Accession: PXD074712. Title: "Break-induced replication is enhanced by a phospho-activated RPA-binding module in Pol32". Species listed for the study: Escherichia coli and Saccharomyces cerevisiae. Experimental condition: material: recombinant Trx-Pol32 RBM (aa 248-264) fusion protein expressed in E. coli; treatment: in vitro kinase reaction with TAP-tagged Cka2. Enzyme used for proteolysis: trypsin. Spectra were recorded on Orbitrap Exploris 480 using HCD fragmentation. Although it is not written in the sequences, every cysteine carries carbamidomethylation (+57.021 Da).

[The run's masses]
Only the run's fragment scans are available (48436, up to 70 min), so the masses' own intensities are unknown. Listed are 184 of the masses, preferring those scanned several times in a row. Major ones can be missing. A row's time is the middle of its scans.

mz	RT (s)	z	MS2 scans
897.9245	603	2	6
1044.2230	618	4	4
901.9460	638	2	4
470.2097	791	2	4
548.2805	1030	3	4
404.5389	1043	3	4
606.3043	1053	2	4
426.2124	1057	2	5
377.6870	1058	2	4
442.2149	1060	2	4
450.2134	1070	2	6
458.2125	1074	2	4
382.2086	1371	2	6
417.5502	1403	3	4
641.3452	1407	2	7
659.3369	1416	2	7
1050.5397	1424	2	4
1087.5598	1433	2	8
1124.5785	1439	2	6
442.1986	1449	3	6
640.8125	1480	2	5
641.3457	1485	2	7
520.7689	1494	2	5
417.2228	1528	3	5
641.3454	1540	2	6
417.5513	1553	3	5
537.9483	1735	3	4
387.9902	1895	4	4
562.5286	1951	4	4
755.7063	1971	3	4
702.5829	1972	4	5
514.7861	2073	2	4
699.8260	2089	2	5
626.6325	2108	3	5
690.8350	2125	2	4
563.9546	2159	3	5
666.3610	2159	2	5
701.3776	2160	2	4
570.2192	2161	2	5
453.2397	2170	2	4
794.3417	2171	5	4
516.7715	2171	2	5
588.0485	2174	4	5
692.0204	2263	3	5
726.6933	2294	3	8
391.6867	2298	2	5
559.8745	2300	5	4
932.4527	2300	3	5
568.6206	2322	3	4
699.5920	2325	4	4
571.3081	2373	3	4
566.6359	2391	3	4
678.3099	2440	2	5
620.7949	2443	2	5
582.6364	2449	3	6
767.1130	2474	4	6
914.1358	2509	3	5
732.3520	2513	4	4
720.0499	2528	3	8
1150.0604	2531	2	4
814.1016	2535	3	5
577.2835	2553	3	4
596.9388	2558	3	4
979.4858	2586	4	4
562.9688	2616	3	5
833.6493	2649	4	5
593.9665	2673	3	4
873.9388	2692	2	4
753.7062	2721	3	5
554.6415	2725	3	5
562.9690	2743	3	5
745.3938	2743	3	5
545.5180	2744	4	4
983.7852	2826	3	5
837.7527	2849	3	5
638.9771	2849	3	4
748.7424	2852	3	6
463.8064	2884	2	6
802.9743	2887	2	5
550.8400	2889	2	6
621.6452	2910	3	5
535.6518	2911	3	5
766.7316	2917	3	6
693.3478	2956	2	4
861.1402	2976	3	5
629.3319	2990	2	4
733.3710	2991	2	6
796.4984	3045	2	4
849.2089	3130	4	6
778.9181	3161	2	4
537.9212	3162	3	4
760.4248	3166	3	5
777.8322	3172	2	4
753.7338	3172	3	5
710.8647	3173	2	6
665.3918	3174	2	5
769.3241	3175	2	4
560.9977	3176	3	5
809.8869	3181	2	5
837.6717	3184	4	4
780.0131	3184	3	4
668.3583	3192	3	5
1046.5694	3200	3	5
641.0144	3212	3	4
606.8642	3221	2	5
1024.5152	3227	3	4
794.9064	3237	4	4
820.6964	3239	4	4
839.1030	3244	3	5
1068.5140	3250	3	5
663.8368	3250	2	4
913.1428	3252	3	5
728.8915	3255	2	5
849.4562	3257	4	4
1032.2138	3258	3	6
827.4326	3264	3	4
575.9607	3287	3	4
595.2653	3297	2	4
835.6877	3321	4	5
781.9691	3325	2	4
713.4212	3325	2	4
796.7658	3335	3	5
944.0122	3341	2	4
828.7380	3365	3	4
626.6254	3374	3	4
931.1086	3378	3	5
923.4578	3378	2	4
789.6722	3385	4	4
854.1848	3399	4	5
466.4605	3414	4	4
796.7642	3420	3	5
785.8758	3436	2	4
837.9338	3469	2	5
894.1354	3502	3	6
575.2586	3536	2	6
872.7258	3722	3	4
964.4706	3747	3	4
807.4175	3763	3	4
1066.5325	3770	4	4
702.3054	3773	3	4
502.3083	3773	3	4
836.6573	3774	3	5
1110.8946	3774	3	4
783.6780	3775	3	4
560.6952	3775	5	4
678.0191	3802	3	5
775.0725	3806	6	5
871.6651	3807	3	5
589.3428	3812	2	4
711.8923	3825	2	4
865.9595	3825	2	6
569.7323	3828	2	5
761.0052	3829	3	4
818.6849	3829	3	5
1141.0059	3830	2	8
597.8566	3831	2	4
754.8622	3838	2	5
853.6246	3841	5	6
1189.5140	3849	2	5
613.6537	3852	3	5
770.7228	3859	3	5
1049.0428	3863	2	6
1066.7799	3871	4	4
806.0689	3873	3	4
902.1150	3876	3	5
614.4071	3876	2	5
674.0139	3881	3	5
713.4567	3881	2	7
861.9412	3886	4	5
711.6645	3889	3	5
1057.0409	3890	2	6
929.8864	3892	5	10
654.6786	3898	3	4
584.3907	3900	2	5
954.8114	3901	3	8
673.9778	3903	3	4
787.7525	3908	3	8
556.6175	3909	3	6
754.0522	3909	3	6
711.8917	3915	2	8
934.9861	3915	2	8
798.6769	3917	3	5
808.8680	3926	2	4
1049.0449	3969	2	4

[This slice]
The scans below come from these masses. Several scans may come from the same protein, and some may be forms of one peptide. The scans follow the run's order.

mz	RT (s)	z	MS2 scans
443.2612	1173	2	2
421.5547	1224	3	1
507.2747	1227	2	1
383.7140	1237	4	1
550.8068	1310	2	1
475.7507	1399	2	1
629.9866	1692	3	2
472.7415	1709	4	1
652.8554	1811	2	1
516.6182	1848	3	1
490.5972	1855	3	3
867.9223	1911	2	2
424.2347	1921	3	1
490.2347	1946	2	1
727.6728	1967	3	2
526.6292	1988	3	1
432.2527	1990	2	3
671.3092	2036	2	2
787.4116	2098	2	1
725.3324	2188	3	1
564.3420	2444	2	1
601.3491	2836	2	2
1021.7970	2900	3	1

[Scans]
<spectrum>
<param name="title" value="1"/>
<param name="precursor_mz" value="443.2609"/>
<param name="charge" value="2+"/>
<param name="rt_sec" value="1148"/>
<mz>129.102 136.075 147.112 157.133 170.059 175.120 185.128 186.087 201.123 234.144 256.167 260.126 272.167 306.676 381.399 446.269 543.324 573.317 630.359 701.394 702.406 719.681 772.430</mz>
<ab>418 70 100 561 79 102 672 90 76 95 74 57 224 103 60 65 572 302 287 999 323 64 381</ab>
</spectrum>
Annotation: 175.120 (y1), 446.269 (y4), 543.324 (y5), 272.167 (y5 2+), 630.359 (y6), 701.394 (y7), 772.430 (y8), 185.128 (b2), 256.167 (b3), 306.676 (y6-H2O 2+), 157.133 (a2), 201.123 (internal TV)
Candidate peptides:
1) LAASPTVAR [very strong, 99%]
Source protein: a variant or close relative of DNA repair protein RadA (radA, P24554)

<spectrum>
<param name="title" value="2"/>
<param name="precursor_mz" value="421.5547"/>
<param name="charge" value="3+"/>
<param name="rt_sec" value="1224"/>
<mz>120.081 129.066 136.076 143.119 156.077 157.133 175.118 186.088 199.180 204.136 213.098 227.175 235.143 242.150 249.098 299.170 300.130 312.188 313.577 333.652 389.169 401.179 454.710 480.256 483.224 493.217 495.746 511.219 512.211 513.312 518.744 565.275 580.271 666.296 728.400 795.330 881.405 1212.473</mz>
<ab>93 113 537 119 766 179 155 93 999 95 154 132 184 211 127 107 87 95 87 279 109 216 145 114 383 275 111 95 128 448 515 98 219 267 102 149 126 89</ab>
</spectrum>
Annotation: 156.077 (y1), 213.098 (y2), 300.130 (y3), 401.179 (y4), 666.296 (y6), 333.652 (y6 2+), 795.330 (y7), 454.710 (y8 2+), 483.224 (y9 2+), 518.744 (y10 2+), 227.175 (b2), 511.219 (y5-H2O), 512.211 (y5-NH3), 389.169 (y7-H2O 2+), 199.180 (a2), 129.066 (internal AG), 242.150 (internal IAG)
Candidate peptides:
1) IIAGLEHQTSGH [very strong, 99%]
Source protein: Sulfate/thiosulfate import ATP-binding protein CysA (cysA, Q8XBJ8)

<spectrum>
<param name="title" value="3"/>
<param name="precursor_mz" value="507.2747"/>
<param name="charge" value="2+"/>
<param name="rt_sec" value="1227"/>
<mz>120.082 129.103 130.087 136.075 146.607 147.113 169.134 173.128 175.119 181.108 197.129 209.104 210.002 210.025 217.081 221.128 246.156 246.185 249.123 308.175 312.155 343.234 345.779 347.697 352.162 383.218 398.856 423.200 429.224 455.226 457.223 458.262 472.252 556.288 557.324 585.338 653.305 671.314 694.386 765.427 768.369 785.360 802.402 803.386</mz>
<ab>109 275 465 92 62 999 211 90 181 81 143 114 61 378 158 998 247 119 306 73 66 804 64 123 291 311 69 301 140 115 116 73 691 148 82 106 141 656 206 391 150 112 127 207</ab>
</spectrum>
Annotation: 147.113 (y1), 246.185 (y2), 343.234 (y3), 458.262 (y4), 557.324 (y5), 694.386 (y6), 347.697 (y6 2+), 765.427 (y7), 383.218 (y7 2+), 249.123 (b2), 457.223 (b4), 556.288 (b5), 671.314 (b6), 768.369 (b7), 129.103 (y1-H2O), 130.087 (y1-NH3), 653.305 (b6-H2O), 221.128 (a2), 429.224 (a4), 169.134 (internal PV-CO), 181.108 (internal AH-CO), 197.129 (internal PV), 209.104 (internal AH), 308.175 (internal AHV), 312.155 (internal VDP), 352.162 (internal HVD), 423.200 (internal AHVD), 120.082 (imm F)
Candidate peptides:
1) TFAHVDPVK [very strong, 99%]
Source protein: Succinate dehydrogenase flavoprotein subunit (sdhA, P0AC43)

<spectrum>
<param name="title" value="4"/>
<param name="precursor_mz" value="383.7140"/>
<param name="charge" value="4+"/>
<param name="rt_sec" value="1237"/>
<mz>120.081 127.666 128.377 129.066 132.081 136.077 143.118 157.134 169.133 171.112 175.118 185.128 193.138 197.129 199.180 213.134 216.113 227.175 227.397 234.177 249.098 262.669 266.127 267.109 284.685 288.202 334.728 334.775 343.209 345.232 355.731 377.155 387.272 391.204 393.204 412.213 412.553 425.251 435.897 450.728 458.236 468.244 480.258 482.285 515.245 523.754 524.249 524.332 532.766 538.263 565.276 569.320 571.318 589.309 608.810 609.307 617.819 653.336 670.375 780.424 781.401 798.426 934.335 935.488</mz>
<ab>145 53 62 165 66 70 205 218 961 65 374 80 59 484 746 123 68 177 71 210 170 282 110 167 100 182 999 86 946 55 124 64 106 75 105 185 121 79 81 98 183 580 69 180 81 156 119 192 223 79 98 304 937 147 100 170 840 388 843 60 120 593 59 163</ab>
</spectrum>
Compared with scan 2, this peptide measures about 269.18 Da heavier. Shared peaks include that scan's b2. Moved by the same mass, divided by the ion's charge: that scan's y2 to 482.285 (y4 here), y3 to 569.320 (y5 here), y4 to 670.375 (y6 here), y6 to 935.488 (y8 here), y6 2+ to 468.244 (y8 2+ here).
Annotation: 175.118 (y1), 288.202 (y2), 213.134 (y3 2+), 482.285 (y4), 569.320 (y5), 670.375 (y6), 798.426 (y7), 935.488 (y8), 468.244 (y8 2+), 532.766 (y9 2+), 589.309 (y10 2+), 393.204 (y10 3+), 617.819 (y11 2+), 412.213 (y11 3+), 653.336 (y12 2+), 435.897 (y12 3+), 227.175 (b2), 780.424 (y7-H2O), 781.401 (y7-NH3), 391.204 (y7-NH3 2+), 523.754 (y9-H2O 2+), 524.249 (y9-NH3 2+), 608.810 (y11-H2O 2+), 609.307 (y11-NH3 2+), 199.180 (a2), 129.066 (internal AG), 143.118 (internal GL-CO), 157.134 (internal IA-CO), 171.112 (internal GL), 185.128 (internal IA), 249.098 (internal EH-H2O), 266.127 (internal HQ), 267.109 (internal EH)
Candidate peptides:
1) IIAGLEHQTSGHIR [very strong, 99%]
Source protein: Sulfate/thiosulfate import ATP-binding protein CysA (cysA, Q8XBJ8)

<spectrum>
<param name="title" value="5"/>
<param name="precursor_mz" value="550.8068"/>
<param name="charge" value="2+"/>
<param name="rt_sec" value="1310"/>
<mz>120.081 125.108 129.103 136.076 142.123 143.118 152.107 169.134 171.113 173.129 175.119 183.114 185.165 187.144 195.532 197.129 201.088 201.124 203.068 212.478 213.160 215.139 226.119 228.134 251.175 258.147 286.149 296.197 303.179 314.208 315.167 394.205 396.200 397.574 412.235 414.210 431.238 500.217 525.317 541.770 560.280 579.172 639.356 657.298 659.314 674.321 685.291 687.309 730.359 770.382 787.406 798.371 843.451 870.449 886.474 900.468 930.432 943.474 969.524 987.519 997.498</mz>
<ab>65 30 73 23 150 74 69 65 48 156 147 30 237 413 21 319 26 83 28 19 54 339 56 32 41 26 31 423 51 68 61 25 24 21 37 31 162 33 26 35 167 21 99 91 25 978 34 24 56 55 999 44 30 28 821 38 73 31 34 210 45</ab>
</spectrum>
Annotation: 175.119 (y1), 303.179 (y2), 431.238 (y3), 560.280 (y4), 674.321 (y5), 787.406 (y6), 394.205 (y6 2+), 886.474 (y7), 987.519 (y8), 215.139 (b2), 314.208 (b3), 286.149 (y2-NH3), 414.210 (y3-NH3), 657.298 (y5-NH3), 770.382 (y6-NH3), 969.524 (y8-H2O), 197.129 (b2-H2O), 296.197 (b3-H2O), 187.144 (a2), 173.129 (internal TV-CO), 183.114 (internal TV-H2O), 185.165 (internal VI-CO), 201.124 (internal TV), 213.160 (internal VI), 228.134 (internal IN)
Candidate peptides:
1) LTVINEQQR [very strong, 99%]
Source protein: Large ribosomal subunit protein uL29A (RPL35A, P0CX84, Saccharomyces cerevisiae)

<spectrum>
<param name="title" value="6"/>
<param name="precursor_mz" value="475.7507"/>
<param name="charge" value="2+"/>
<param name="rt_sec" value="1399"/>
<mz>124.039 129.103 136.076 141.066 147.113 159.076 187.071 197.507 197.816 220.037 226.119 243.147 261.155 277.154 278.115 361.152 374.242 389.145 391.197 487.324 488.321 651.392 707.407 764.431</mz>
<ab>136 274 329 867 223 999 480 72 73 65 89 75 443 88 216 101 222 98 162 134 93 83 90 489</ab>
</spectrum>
Annotation: 147.113 (y1), 261.155 (y2), 374.242 (y3), 487.324 (y4), 707.407 (y6), 764.431 (y7), 187.071 (b2), 129.103 (y1-H2O), 243.147 (y2-H2O), 159.076 (a2), 277.154 (internal YL), 278.115 (internal GGY), 391.197 (internal GGYL), 136.076 (imm Y)
Candidate peptides:
1) GEGGYLLNK [very strong, 99%]
Source protein: Succinate dehydrogenase flavoprotein subunit (sdhA, P0AC43)

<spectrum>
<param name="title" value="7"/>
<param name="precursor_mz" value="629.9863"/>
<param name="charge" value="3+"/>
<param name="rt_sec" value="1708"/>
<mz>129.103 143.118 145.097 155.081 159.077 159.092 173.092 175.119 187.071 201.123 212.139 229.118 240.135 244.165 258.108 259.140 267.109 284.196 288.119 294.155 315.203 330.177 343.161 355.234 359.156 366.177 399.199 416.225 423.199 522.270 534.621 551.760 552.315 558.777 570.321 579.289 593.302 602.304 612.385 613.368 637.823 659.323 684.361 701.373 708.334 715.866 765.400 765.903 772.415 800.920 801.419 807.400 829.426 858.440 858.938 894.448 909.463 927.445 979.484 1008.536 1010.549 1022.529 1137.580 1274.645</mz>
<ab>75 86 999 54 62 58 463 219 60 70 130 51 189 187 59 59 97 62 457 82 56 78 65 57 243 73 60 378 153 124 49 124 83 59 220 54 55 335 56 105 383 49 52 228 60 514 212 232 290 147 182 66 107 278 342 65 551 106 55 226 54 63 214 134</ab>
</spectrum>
Annotation: 175.119 (y1), 416.225 (y4), 602.304 (y5), 701.373 (y6), 772.415 (y7), 909.463 (y8), 1008.536 (y9), 1137.580 (y10), 1274.645 (y11), 637.823 (y11 2+), 715.866 (y13 2+), 765.400 (y14 2+), 800.920 (y15 2+), 858.440 (y16 2+), 173.092 (b2), 288.119 (b3), 359.156 (b4), 979.484 (b10), 558.777 (b11 2+), 399.199 (y4-NH3), 155.081 (b2-H2O), 145.097 (a2), 159.077 (internal AD-CO), 187.071 (internal AD), 201.123 (internal EV-CO), 229.118 (internal EV), 258.108 (internal ADA), 267.109 (internal HE), 294.155 (internal GVH), 343.161 (internal DAVG), 366.177 (internal VHE), 423.199 (internal GVHE), 159.092 (imm W), 765.903 (y14 2+ iso1), 801.419 (y15 2+ iso1), 858.938 (y16 2+ iso1)
Candidate peptides:
1) TADAVGVHEVHAVWPGSR [very strong, 99%]
Source protein: tRNA (guanosine(18)-2'-O)-methyltransferase (trmH, P0AGJ3)

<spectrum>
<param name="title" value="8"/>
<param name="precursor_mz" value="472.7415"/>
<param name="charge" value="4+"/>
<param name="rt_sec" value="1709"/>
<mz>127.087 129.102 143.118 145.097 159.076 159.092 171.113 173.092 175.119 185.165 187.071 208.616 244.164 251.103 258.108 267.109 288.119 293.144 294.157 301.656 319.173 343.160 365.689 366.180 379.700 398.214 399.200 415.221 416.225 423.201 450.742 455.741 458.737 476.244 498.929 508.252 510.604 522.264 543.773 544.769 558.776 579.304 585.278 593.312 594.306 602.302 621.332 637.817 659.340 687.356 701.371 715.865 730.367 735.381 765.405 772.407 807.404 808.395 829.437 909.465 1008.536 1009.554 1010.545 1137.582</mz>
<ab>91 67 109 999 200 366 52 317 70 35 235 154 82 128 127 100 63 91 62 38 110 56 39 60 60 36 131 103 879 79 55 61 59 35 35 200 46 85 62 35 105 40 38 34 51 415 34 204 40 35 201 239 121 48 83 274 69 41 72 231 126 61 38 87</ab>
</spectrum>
The same neutral mass as scan 7, in a different charge state and at about the same time. Recurring here: that scan's y6, y7, y8, y9, y10, y11 2+, y13 2+ and y14 2+.
Annotation: 175.119 (y1), 319.173 (y3), 416.225 (y4), 208.616 (y4 2+), 602.302 (y5), 301.656 (y5 2+), 701.371 (y6), 772.407 (y7), 909.465 (y8), 1008.536 (y9), 1137.582 (y10), 637.817 (y11 2+), 687.356 (y12 2+), 715.865 (y13 2+), 765.405 (y14 2+), 510.604 (y14 3+), 173.092 (b2), 288.119 (b3), 558.776 (b11 2+), 398.214 (y4-H2O), 399.200 (y4-NH3), 585.278 (y5-NH3), 293.144 (y5-NH3 2+), 145.097 (a2), 143.118 (internal AV-CO), 159.076 (internal AD-CO), 171.113 (internal AV), 187.071 (internal AD), 258.108 (internal ADA), 267.109 (internal HE), 294.157 (internal GVH), 343.160 (internal DAVG), 423.201 (internal GVHE), 159.092 (imm W)
Candidate peptides:
1) TADAVGVHEVHAVWPGSR [very strong, 99%]
Source protein: tRNA (guanosine(18)-2'-O)-methyltransferase (trmH, P0AGJ3)

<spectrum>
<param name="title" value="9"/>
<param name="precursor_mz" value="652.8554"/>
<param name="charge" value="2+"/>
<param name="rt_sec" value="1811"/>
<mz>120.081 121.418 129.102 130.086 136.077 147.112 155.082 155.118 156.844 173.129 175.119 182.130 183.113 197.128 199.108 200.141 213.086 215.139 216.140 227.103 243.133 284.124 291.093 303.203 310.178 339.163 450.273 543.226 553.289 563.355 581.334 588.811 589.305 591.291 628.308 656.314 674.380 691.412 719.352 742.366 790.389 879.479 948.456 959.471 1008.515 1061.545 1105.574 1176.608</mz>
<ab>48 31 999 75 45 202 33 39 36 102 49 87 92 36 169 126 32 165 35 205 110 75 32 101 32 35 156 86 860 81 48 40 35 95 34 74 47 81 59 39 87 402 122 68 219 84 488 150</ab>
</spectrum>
Annotation: 147.112 (y1), 303.203 (y3), 450.273 (y4), 563.355 (y5), 691.412 (y6), 879.479 (y8), 1008.515 (y9), 1105.574 (y10), 553.289 (y10 2+), 1176.608 (y11), 588.811 (y11 2+), 200.141 (b2), 742.366 (b7), 129.102 (y1-H2O), 130.086 (y1-NH3), 674.380 (y6-NH3), 182.130 (b2-H2O), 183.113 (b2-NH3), 199.108 (internal PE-CO), 227.103 (internal PE), 284.124 (internal PEG), 543.226 (internal PEGMQ), 120.081 (imm F)
Candidate peptides:
1) KAPEGMQIFGVK [very strong, 99%]
Source protein: DNA repair protein RadA (radA, P24554)

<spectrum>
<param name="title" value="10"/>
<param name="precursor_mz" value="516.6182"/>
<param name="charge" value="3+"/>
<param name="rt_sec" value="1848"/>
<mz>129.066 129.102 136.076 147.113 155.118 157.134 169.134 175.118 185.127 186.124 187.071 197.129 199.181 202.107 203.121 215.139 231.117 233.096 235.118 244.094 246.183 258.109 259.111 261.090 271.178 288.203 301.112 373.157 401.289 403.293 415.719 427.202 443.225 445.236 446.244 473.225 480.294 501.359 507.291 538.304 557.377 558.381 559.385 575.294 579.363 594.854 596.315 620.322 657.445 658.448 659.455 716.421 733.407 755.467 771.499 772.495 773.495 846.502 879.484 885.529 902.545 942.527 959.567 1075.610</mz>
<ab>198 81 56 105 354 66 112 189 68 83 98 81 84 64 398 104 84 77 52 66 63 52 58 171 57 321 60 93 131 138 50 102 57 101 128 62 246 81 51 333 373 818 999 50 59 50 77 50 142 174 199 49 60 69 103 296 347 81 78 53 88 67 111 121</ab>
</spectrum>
Annotation: 147.113 (y1), 246.183 (y2), 480.294 (y4), 579.363 (y5), 716.421 (y6), 879.484 (y7), 1075.610 (y9), 538.304 (y9 2+), 594.854 (y10 2+), 231.117 (b2), 129.102 (y1-H2O), 203.121 (a2), 136.076 (imm Y)
Candidate peptides:
1) VMELPVYHVPHVK [very strong, 99%]
Source protein: Fe(2+) transporter FeoB (feoB, Q8XED4)

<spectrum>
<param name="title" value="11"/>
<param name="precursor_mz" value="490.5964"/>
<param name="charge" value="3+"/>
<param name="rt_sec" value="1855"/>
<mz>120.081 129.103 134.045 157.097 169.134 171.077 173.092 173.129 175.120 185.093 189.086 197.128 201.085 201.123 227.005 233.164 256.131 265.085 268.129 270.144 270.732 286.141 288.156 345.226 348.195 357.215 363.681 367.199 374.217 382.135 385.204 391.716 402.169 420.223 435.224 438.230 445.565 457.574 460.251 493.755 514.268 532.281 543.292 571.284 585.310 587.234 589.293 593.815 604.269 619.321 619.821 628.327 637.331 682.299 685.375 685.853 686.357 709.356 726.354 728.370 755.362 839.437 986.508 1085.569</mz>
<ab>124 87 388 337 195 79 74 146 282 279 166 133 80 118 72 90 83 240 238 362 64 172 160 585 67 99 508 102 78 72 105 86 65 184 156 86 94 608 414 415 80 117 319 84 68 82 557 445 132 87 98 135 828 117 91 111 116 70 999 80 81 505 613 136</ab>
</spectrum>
Annotation: 175.120 (y1), 345.226 (y3), 460.251 (y4), 589.293 (y5), 726.354 (y6), 363.681 (y6 2+), 839.437 (y7), 420.223 (y7 2+), 986.508 (y8), 493.755 (y8 2+), 1085.569 (y9), 543.292 (y9 2+), 593.815 (y10 2+), 637.331 (y11 2+), 685.853 (y12 2+), 457.574 (y12 3+), 197.128 (b2), 385.204 (b4), 571.284 (y5-H2O), 286.141 (y5-H2O 2+), 585.310 (y10-NH3 2+), 628.327 (y11-H2O 2+), 367.199 (b4-H2O), 169.134 (a2), 357.215 (a4), 157.097 (internal PS-CO), 171.077 (internal ST-H2O), 173.129 (internal TV-CO), 185.093 (internal PS), 189.086 (internal ST), 201.123 (internal TV), 270.144 (internal STV-H2O), 288.156 (internal STV), 348.195 (internal TVF), 382.135 (internal HEN[Deamidated]), 435.224 (internal STVF), 532.281 (internal PSTVF), 120.081 (imm F), 686.357 (y12 2+ iso1)
Candidate peptides:
1) VPSTVFIHEN[Deamidated]GIR [very strong, 99%]
Source protein: FACT complex subunit SPT16 (SPT16, P32558, Saccharomyces cerevisiae)

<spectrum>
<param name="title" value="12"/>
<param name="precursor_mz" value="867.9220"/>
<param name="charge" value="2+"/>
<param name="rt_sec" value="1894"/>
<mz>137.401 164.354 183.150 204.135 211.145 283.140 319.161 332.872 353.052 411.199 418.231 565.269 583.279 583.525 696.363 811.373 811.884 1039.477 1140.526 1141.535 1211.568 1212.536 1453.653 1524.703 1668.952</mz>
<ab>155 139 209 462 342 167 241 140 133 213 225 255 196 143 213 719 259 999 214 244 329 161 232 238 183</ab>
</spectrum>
Annotation: 204.135 (y2), 319.161 (y3), 418.231 (y4), 811.373 (y7), 1039.477 (y9), 1140.526 (y10), 1211.568 (y11), 1453.653 (y14), 1524.703 (y15), 211.145 (b2), 696.363 (b8), 183.150 (a2), 283.140 (internal PAGG), 411.199 (internal PAGGQ), 1141.535 (y10 iso1)
Candidate peptides:
1) LPAGGQATPMTYEVN[Deamidated]GK [very strong, 99%]
Source protein: Quinoprotein glucose dehydrogenase (gcd, P15877)

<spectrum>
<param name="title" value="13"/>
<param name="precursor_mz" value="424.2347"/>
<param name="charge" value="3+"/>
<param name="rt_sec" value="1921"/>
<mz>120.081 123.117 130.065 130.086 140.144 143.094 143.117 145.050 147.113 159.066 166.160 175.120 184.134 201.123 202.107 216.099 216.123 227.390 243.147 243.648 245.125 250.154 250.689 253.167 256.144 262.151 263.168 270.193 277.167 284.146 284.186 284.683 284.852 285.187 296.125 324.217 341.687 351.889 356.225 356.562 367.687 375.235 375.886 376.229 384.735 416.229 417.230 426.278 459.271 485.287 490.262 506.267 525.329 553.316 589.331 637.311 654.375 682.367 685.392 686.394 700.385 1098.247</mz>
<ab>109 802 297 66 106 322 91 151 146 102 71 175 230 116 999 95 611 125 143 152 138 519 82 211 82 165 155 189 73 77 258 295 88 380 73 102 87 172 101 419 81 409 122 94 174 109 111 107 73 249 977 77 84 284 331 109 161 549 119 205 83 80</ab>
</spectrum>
Annotation: 175.120 (y1), 262.151 (y2), 375.235 (y3), 490.262 (y4), 589.331 (y5), 270.193 (b2), 277.167 (b4 2+), 682.367 (b5), 341.687 (b5 2+), 245.125 (y2-NH3), 253.167 (b2-NH3), 654.375 (a5)
Candidate peptides:
1) LRPWEVDISR [very strong, 99%]
Source protein: Sulfate/thiosulfate import ATP-binding protein CysA (cysA, Q8XBJ8)

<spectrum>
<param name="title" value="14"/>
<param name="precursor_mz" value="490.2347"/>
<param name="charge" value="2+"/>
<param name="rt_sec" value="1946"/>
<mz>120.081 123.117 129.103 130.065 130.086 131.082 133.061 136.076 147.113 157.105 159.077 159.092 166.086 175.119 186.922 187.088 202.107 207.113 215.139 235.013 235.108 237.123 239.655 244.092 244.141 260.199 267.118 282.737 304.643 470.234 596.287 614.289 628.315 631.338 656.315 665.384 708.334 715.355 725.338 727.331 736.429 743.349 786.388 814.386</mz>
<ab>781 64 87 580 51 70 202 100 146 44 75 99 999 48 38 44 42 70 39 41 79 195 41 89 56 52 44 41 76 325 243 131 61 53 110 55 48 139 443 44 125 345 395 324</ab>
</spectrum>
Annotation: 166.086 (y1), 237.123 (y2), 244.141 (b2), 470.234 (b4), 656.315 (b5), 743.349 (b6), 814.386 (b7), 725.338 (b6-H2O), 715.355 (a6), 786.388 (a7), 131.082 (internal SA-CO), 159.077 (internal SA), 120.081 (imm F), 159.092 (imm W)
Candidate peptides:
1) RSPEWSAF [very strong, 98%]
Source protein: Right origin-binding protein (rob, P0ACI1)

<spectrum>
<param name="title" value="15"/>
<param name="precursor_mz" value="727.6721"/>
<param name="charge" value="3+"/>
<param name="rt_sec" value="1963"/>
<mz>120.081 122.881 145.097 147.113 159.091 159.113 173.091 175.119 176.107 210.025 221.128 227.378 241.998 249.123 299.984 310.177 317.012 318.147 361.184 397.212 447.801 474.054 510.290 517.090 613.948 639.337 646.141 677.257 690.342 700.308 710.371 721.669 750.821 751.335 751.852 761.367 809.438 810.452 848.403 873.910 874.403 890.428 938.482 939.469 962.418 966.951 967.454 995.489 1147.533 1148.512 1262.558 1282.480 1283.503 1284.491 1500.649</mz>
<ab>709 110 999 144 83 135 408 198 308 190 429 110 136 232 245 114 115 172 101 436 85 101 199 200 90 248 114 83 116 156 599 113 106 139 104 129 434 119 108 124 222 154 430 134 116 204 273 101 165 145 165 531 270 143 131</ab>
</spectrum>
Annotation: 175.119 (y1), 361.184 (y3), 690.342 (y6), 761.367 (y7), 890.428 (y8), 1147.533 (y10), 1262.558 (y11), 700.308 (y12 2+), 1500.649 (y13), 750.821 (y13 2+), 873.910 (y15 2+), 966.951 (y17 2+), 249.123 (b2), 318.147 (b3-H2O), 221.128 (a2), 721.669 (p-H2O 3+), 120.081 (imm F), 967.454 (y17 2+ iso1)
Candidate peptides:
1) FTSVFVTHDQEEATEVADR [very strong, 99%]
Source protein: Sulfate/thiosulfate import ATP-binding protein CysA (cysA, Q8XBJ8)

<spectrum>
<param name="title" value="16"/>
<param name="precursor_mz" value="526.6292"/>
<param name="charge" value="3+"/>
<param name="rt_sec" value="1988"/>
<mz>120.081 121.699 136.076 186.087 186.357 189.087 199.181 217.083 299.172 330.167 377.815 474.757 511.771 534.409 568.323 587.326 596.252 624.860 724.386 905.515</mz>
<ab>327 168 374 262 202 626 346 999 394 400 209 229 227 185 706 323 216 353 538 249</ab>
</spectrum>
Annotation: 587.326 (y5), 724.386 (y6), 568.323 (y10 2+), 624.860 (y11 2+), 217.083 (b2), 330.167 (b3), 474.757 (y8-NH3 2+), 189.087 (a2), 186.087 (internal GQ), 299.172 (internal IGQ)
Candidate peptides:
1) SELIIGQLHNIQGR [strong, 90%]
Source protein: Putative uric acid sigma-54-dependent transcriptional regulator UacR (uacR, Q46802)

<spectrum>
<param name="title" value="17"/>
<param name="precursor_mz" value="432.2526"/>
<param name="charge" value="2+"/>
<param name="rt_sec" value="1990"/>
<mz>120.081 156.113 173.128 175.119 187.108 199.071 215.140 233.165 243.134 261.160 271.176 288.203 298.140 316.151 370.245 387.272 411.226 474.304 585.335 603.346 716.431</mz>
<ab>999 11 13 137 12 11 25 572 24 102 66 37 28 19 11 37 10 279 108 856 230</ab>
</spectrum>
Annotation: 175.119 (y1), 474.304 (y4), 603.346 (y5), 716.431 (y6), 261.160 (b2), 585.335 (y5-H2O), 233.165 (a2), 215.140 (internal LE-CO), 243.134 (internal LE), 120.081 (imm F)
Candidate peptides:
1) FLEVISR [strong, 90%]
Source protein: Uncharacterized protein YjiL (yjiL, P39383)

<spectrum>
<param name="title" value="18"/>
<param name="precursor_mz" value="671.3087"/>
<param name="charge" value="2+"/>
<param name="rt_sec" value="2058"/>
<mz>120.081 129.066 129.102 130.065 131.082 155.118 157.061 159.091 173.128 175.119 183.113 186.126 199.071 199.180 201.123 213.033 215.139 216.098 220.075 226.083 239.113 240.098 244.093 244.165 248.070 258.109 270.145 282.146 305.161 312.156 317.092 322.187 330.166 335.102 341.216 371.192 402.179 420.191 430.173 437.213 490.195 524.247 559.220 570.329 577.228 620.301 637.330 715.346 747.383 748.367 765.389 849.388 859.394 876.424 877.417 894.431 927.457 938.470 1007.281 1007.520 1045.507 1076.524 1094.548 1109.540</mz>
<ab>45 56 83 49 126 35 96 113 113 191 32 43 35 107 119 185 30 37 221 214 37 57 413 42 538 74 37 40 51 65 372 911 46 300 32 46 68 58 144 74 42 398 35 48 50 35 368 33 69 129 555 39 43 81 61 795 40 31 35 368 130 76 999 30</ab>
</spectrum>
Annotation: 175.119 (y1), 322.187 (y2), 437.213 (y3), 524.247 (y4), 637.330 (y5), 765.389 (y6), 894.431 (y7), 1007.520 (y8), 1094.548 (y9), 248.070 (b2), 335.102 (b3), 577.228 (b5), 305.161 (y2-NH3), 420.191 (y3-NH3), 620.301 (y5-NH3), 747.383 (y6-H2O), 748.367 (y6-NH3), 876.424 (y7-H2O), 317.092 (b3-H2O), 430.173 (b4-H2O), 559.220 (b5-H2O), 220.075 (a2), 173.128 (internal SL-CO), 183.113 (internal SL-H2O), 201.123 (internal SL), 240.098 (internal EQ-H2O), 258.109 (internal EQ), 312.156 (internal SLE-H2O), 330.166 (internal SLE), 371.192 (internal LEQ), 490.195 (internal CSLE), 120.081 (imm F)
Candidate peptides:
1) SCSLEQISDFR [very strong, 99%]
Source protein: Right origin-binding protein (rob, P0ACI1)

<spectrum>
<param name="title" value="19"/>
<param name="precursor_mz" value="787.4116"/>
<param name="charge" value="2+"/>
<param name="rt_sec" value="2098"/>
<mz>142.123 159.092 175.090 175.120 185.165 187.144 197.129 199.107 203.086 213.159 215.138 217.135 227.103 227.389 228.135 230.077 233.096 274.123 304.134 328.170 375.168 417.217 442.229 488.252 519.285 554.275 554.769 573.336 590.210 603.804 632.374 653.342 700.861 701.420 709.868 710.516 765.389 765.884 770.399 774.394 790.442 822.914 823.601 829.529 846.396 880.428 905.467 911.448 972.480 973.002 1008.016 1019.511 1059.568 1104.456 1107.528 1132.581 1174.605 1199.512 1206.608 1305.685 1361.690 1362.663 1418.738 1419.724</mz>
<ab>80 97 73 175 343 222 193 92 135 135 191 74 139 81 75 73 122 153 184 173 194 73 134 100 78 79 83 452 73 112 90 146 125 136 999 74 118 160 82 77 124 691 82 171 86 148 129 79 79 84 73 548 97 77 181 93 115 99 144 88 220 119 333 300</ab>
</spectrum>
Annotation: 175.120 (y1), 519.285 (y5), 632.374 (y6), 790.442 (y8), 905.467 (y9), 1019.511 (y10), 1132.581 (y11), 213.159 (b2), 442.229 (b4), 185.165 (a2)
Candidate peptides:
1) IVDNINDSALASVSR [very strong, 99%]
Source protein: Fe(2+) transporter FeoB (feoB, Q8XED4)

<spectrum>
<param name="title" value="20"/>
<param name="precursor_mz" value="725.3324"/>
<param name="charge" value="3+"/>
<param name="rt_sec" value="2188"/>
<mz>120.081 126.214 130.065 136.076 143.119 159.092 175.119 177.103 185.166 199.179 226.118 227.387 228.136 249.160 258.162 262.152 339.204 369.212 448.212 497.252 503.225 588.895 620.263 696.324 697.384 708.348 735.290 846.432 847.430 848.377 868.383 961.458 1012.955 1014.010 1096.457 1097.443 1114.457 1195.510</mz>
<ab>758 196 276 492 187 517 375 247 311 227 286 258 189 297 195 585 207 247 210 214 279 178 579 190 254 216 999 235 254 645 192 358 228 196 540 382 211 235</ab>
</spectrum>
Annotation: 175.119 (y1), 262.152 (y2), 448.212 (y4), 620.263 (y6), 735.290 (y7), 848.377 (y8), 961.458 (y9), 1114.457 (b9), 1096.457 (b9-H2O), 1195.510 (b10-H2O), 185.166 (a2)
Candidate peptides:
1) VLEHCIDCSVLLDGDADSR [strong, 90%]
Source protein: DNA repair protein RadA (radA, P24554)

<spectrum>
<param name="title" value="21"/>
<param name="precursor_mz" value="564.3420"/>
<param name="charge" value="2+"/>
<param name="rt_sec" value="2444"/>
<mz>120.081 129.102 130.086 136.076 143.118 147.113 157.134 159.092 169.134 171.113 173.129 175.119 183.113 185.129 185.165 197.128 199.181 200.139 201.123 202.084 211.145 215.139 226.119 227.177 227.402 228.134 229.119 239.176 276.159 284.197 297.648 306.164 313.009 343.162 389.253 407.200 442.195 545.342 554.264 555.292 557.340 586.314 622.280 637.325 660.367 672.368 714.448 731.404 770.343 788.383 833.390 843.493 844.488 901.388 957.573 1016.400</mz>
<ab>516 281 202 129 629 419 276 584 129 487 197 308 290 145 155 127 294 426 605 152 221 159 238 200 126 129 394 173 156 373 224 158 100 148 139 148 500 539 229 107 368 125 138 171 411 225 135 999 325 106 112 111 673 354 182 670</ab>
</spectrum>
Annotation: 175.119 (y1), 389.253 (y3), 545.342 (y5), 660.367 (y6), 731.404 (y7), 844.488 (y8), 957.573 (y9), 171.113 (b2), 284.197 (b3), 143.118 (a2), 343.162 (internal ADGV)
Candidate peptides:
1) GILLADGVITR [very strong, 99%]
Source protein: Uncharacterized protein YjiL (yjiL, P39383)

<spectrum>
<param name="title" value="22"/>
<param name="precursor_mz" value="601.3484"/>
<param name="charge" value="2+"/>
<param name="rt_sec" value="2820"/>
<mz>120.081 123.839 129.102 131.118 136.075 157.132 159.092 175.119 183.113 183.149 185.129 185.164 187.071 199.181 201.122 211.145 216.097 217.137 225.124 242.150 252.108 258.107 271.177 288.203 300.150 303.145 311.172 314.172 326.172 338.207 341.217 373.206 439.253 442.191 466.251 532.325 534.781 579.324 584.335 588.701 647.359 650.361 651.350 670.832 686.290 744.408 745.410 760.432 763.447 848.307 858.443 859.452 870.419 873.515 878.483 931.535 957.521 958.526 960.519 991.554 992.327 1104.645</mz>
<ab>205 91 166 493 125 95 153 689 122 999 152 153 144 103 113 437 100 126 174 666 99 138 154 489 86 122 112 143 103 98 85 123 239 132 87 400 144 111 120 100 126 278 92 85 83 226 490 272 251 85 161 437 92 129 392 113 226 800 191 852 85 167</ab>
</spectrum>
Annotation: 175.119 (y1), 579.324 (y4), 650.361 (y5), 763.447 (y6), 878.483 (y7), 991.554 (y8), 1104.645 (y9), 211.145 (b2), 439.253 (b4), 183.149 (a2), 136.075 (imm Y)
Candidate peptides:
1) PILDIALQYR [very strong, 99%]
Source protein: Right origin-binding protein (rob, P0ACI1)

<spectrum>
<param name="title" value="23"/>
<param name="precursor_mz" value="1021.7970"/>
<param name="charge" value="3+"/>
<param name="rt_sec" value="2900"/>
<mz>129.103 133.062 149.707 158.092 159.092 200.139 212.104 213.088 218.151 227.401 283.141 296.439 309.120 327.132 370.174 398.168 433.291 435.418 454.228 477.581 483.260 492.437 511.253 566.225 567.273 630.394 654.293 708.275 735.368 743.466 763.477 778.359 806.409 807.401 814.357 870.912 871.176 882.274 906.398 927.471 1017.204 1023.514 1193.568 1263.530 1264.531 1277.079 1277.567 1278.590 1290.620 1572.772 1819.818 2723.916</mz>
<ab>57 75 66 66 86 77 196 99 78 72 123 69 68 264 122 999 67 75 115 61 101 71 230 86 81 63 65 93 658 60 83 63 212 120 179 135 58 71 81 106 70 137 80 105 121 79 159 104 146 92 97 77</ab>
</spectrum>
Annotation: 218.151 (y2), 567.273 (y5), 735.368 (y7), 806.409 (y8), 1193.568 (y11), 1290.620 (y12), 1277.079 (y23 2+), 213.088 (b2), 327.132 (b3), 398.168 (b4), 511.253 (b5), 129.103 (y1-H2O), 200.139 (y2-H2O), 309.120 (b3-H2O), 654.293 (b12-NH3 2+), 370.174 (a4), 483.260 (a5), 212.104 (internal PN), 283.141 (internal PNA), 566.225 (internal PSDEH), 159.092 (imm W)
Candidate peptides:
1) DPNAIPSDEHTFTFNSPNSWAPAAYDAK [strong, 90%]
Source protein: Quinoprotein glucose dehydrogenase (gcd, P15877)

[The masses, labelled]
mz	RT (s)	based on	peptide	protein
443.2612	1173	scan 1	LAASPTVAR	a variant or close relative of radA
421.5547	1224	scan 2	IIAGLEHQTSGH	cysA
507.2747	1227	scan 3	TFAHVDPVK	sdhA
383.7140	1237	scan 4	IIAGLEHQTSGHIR	cysA
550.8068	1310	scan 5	LTVINEQQR	RPL35A
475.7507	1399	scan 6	GEGGYLLNK	sdhA
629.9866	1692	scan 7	TADAVGVHEVHAVWPGSR	trmH
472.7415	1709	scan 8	TADAVGVHEVHAVWPGSR	trmH
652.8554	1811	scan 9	KAPEGMQIFGVK	radA
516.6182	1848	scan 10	VMELPVYHVPHVK	feoB
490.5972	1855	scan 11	VPSTVFIHEN[Deamidated]GIR	SPT16
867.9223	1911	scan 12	LPAGGQATPMTYEVN[Deamidated]GK	gcd
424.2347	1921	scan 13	LRPWEVDISR	cysA
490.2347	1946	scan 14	RSPEWSAF	rob
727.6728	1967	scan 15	FTSVFVTHDQEEATEVADR	cysA
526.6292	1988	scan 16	SELIIGQLHNIQGR	uacR
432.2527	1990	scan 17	FLEVISR	yjiL
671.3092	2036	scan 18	SCSLEQISDFR	rob
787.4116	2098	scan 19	IVDNINDSALASVSR	feoB
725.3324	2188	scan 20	VLEHCIDCSVLLDGDADSR	radA
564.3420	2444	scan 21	GILLADGVITR	yjiL
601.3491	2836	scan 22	PILDIALQYR	rob
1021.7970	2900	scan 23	DPNAIPSDEHTFTFNSPNSWAPAAYDAK	gcd

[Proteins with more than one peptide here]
- Scans 1, 9 and 20: 3 peptides of DNA repair protein RadA (radA, P24554) or of its close relatives.
- Scans 2, 4, 13 and 15: 4 peptides of Sulfate/thiosulfate import ATP-binding protein CysA (cysA, Q8XBJ8). These scans cover residues 47-60, 188-206 and 275-284 of its 365 residues.
- Scans 3 and 6: 2 peptides of Succinate dehydrogenase flavoprotein subunit (sdhA, P0AC43). These scans cover residues 259-267 and 336-344 of its 588 residues.
- Scans 10 and 19: 2 peptides of Fe(2+) transporter FeoB (feoB, Q8XED4). These scans cover residues 486-498 and 538-552 of its 773 residues.
- Scans 12 and 23: 2 peptides of Quinoprotein glucose dehydrogenase (gcd, P15877). These scans cover residues 385-412 and 749-765 of its 796 residues.
- Scans 14, 18 and 22: 3 peptides of Right origin-binding protein (rob, P0ACI1). These scans cover residues 72-81, 105-112 and 146-156 of its 289 residues.
- Scans 17 and 21: 2 peptides of Uncharacterized protein YjiL (yjiL, P39383). These scans cover residues 16-26 and 129-135 of its 255 residues.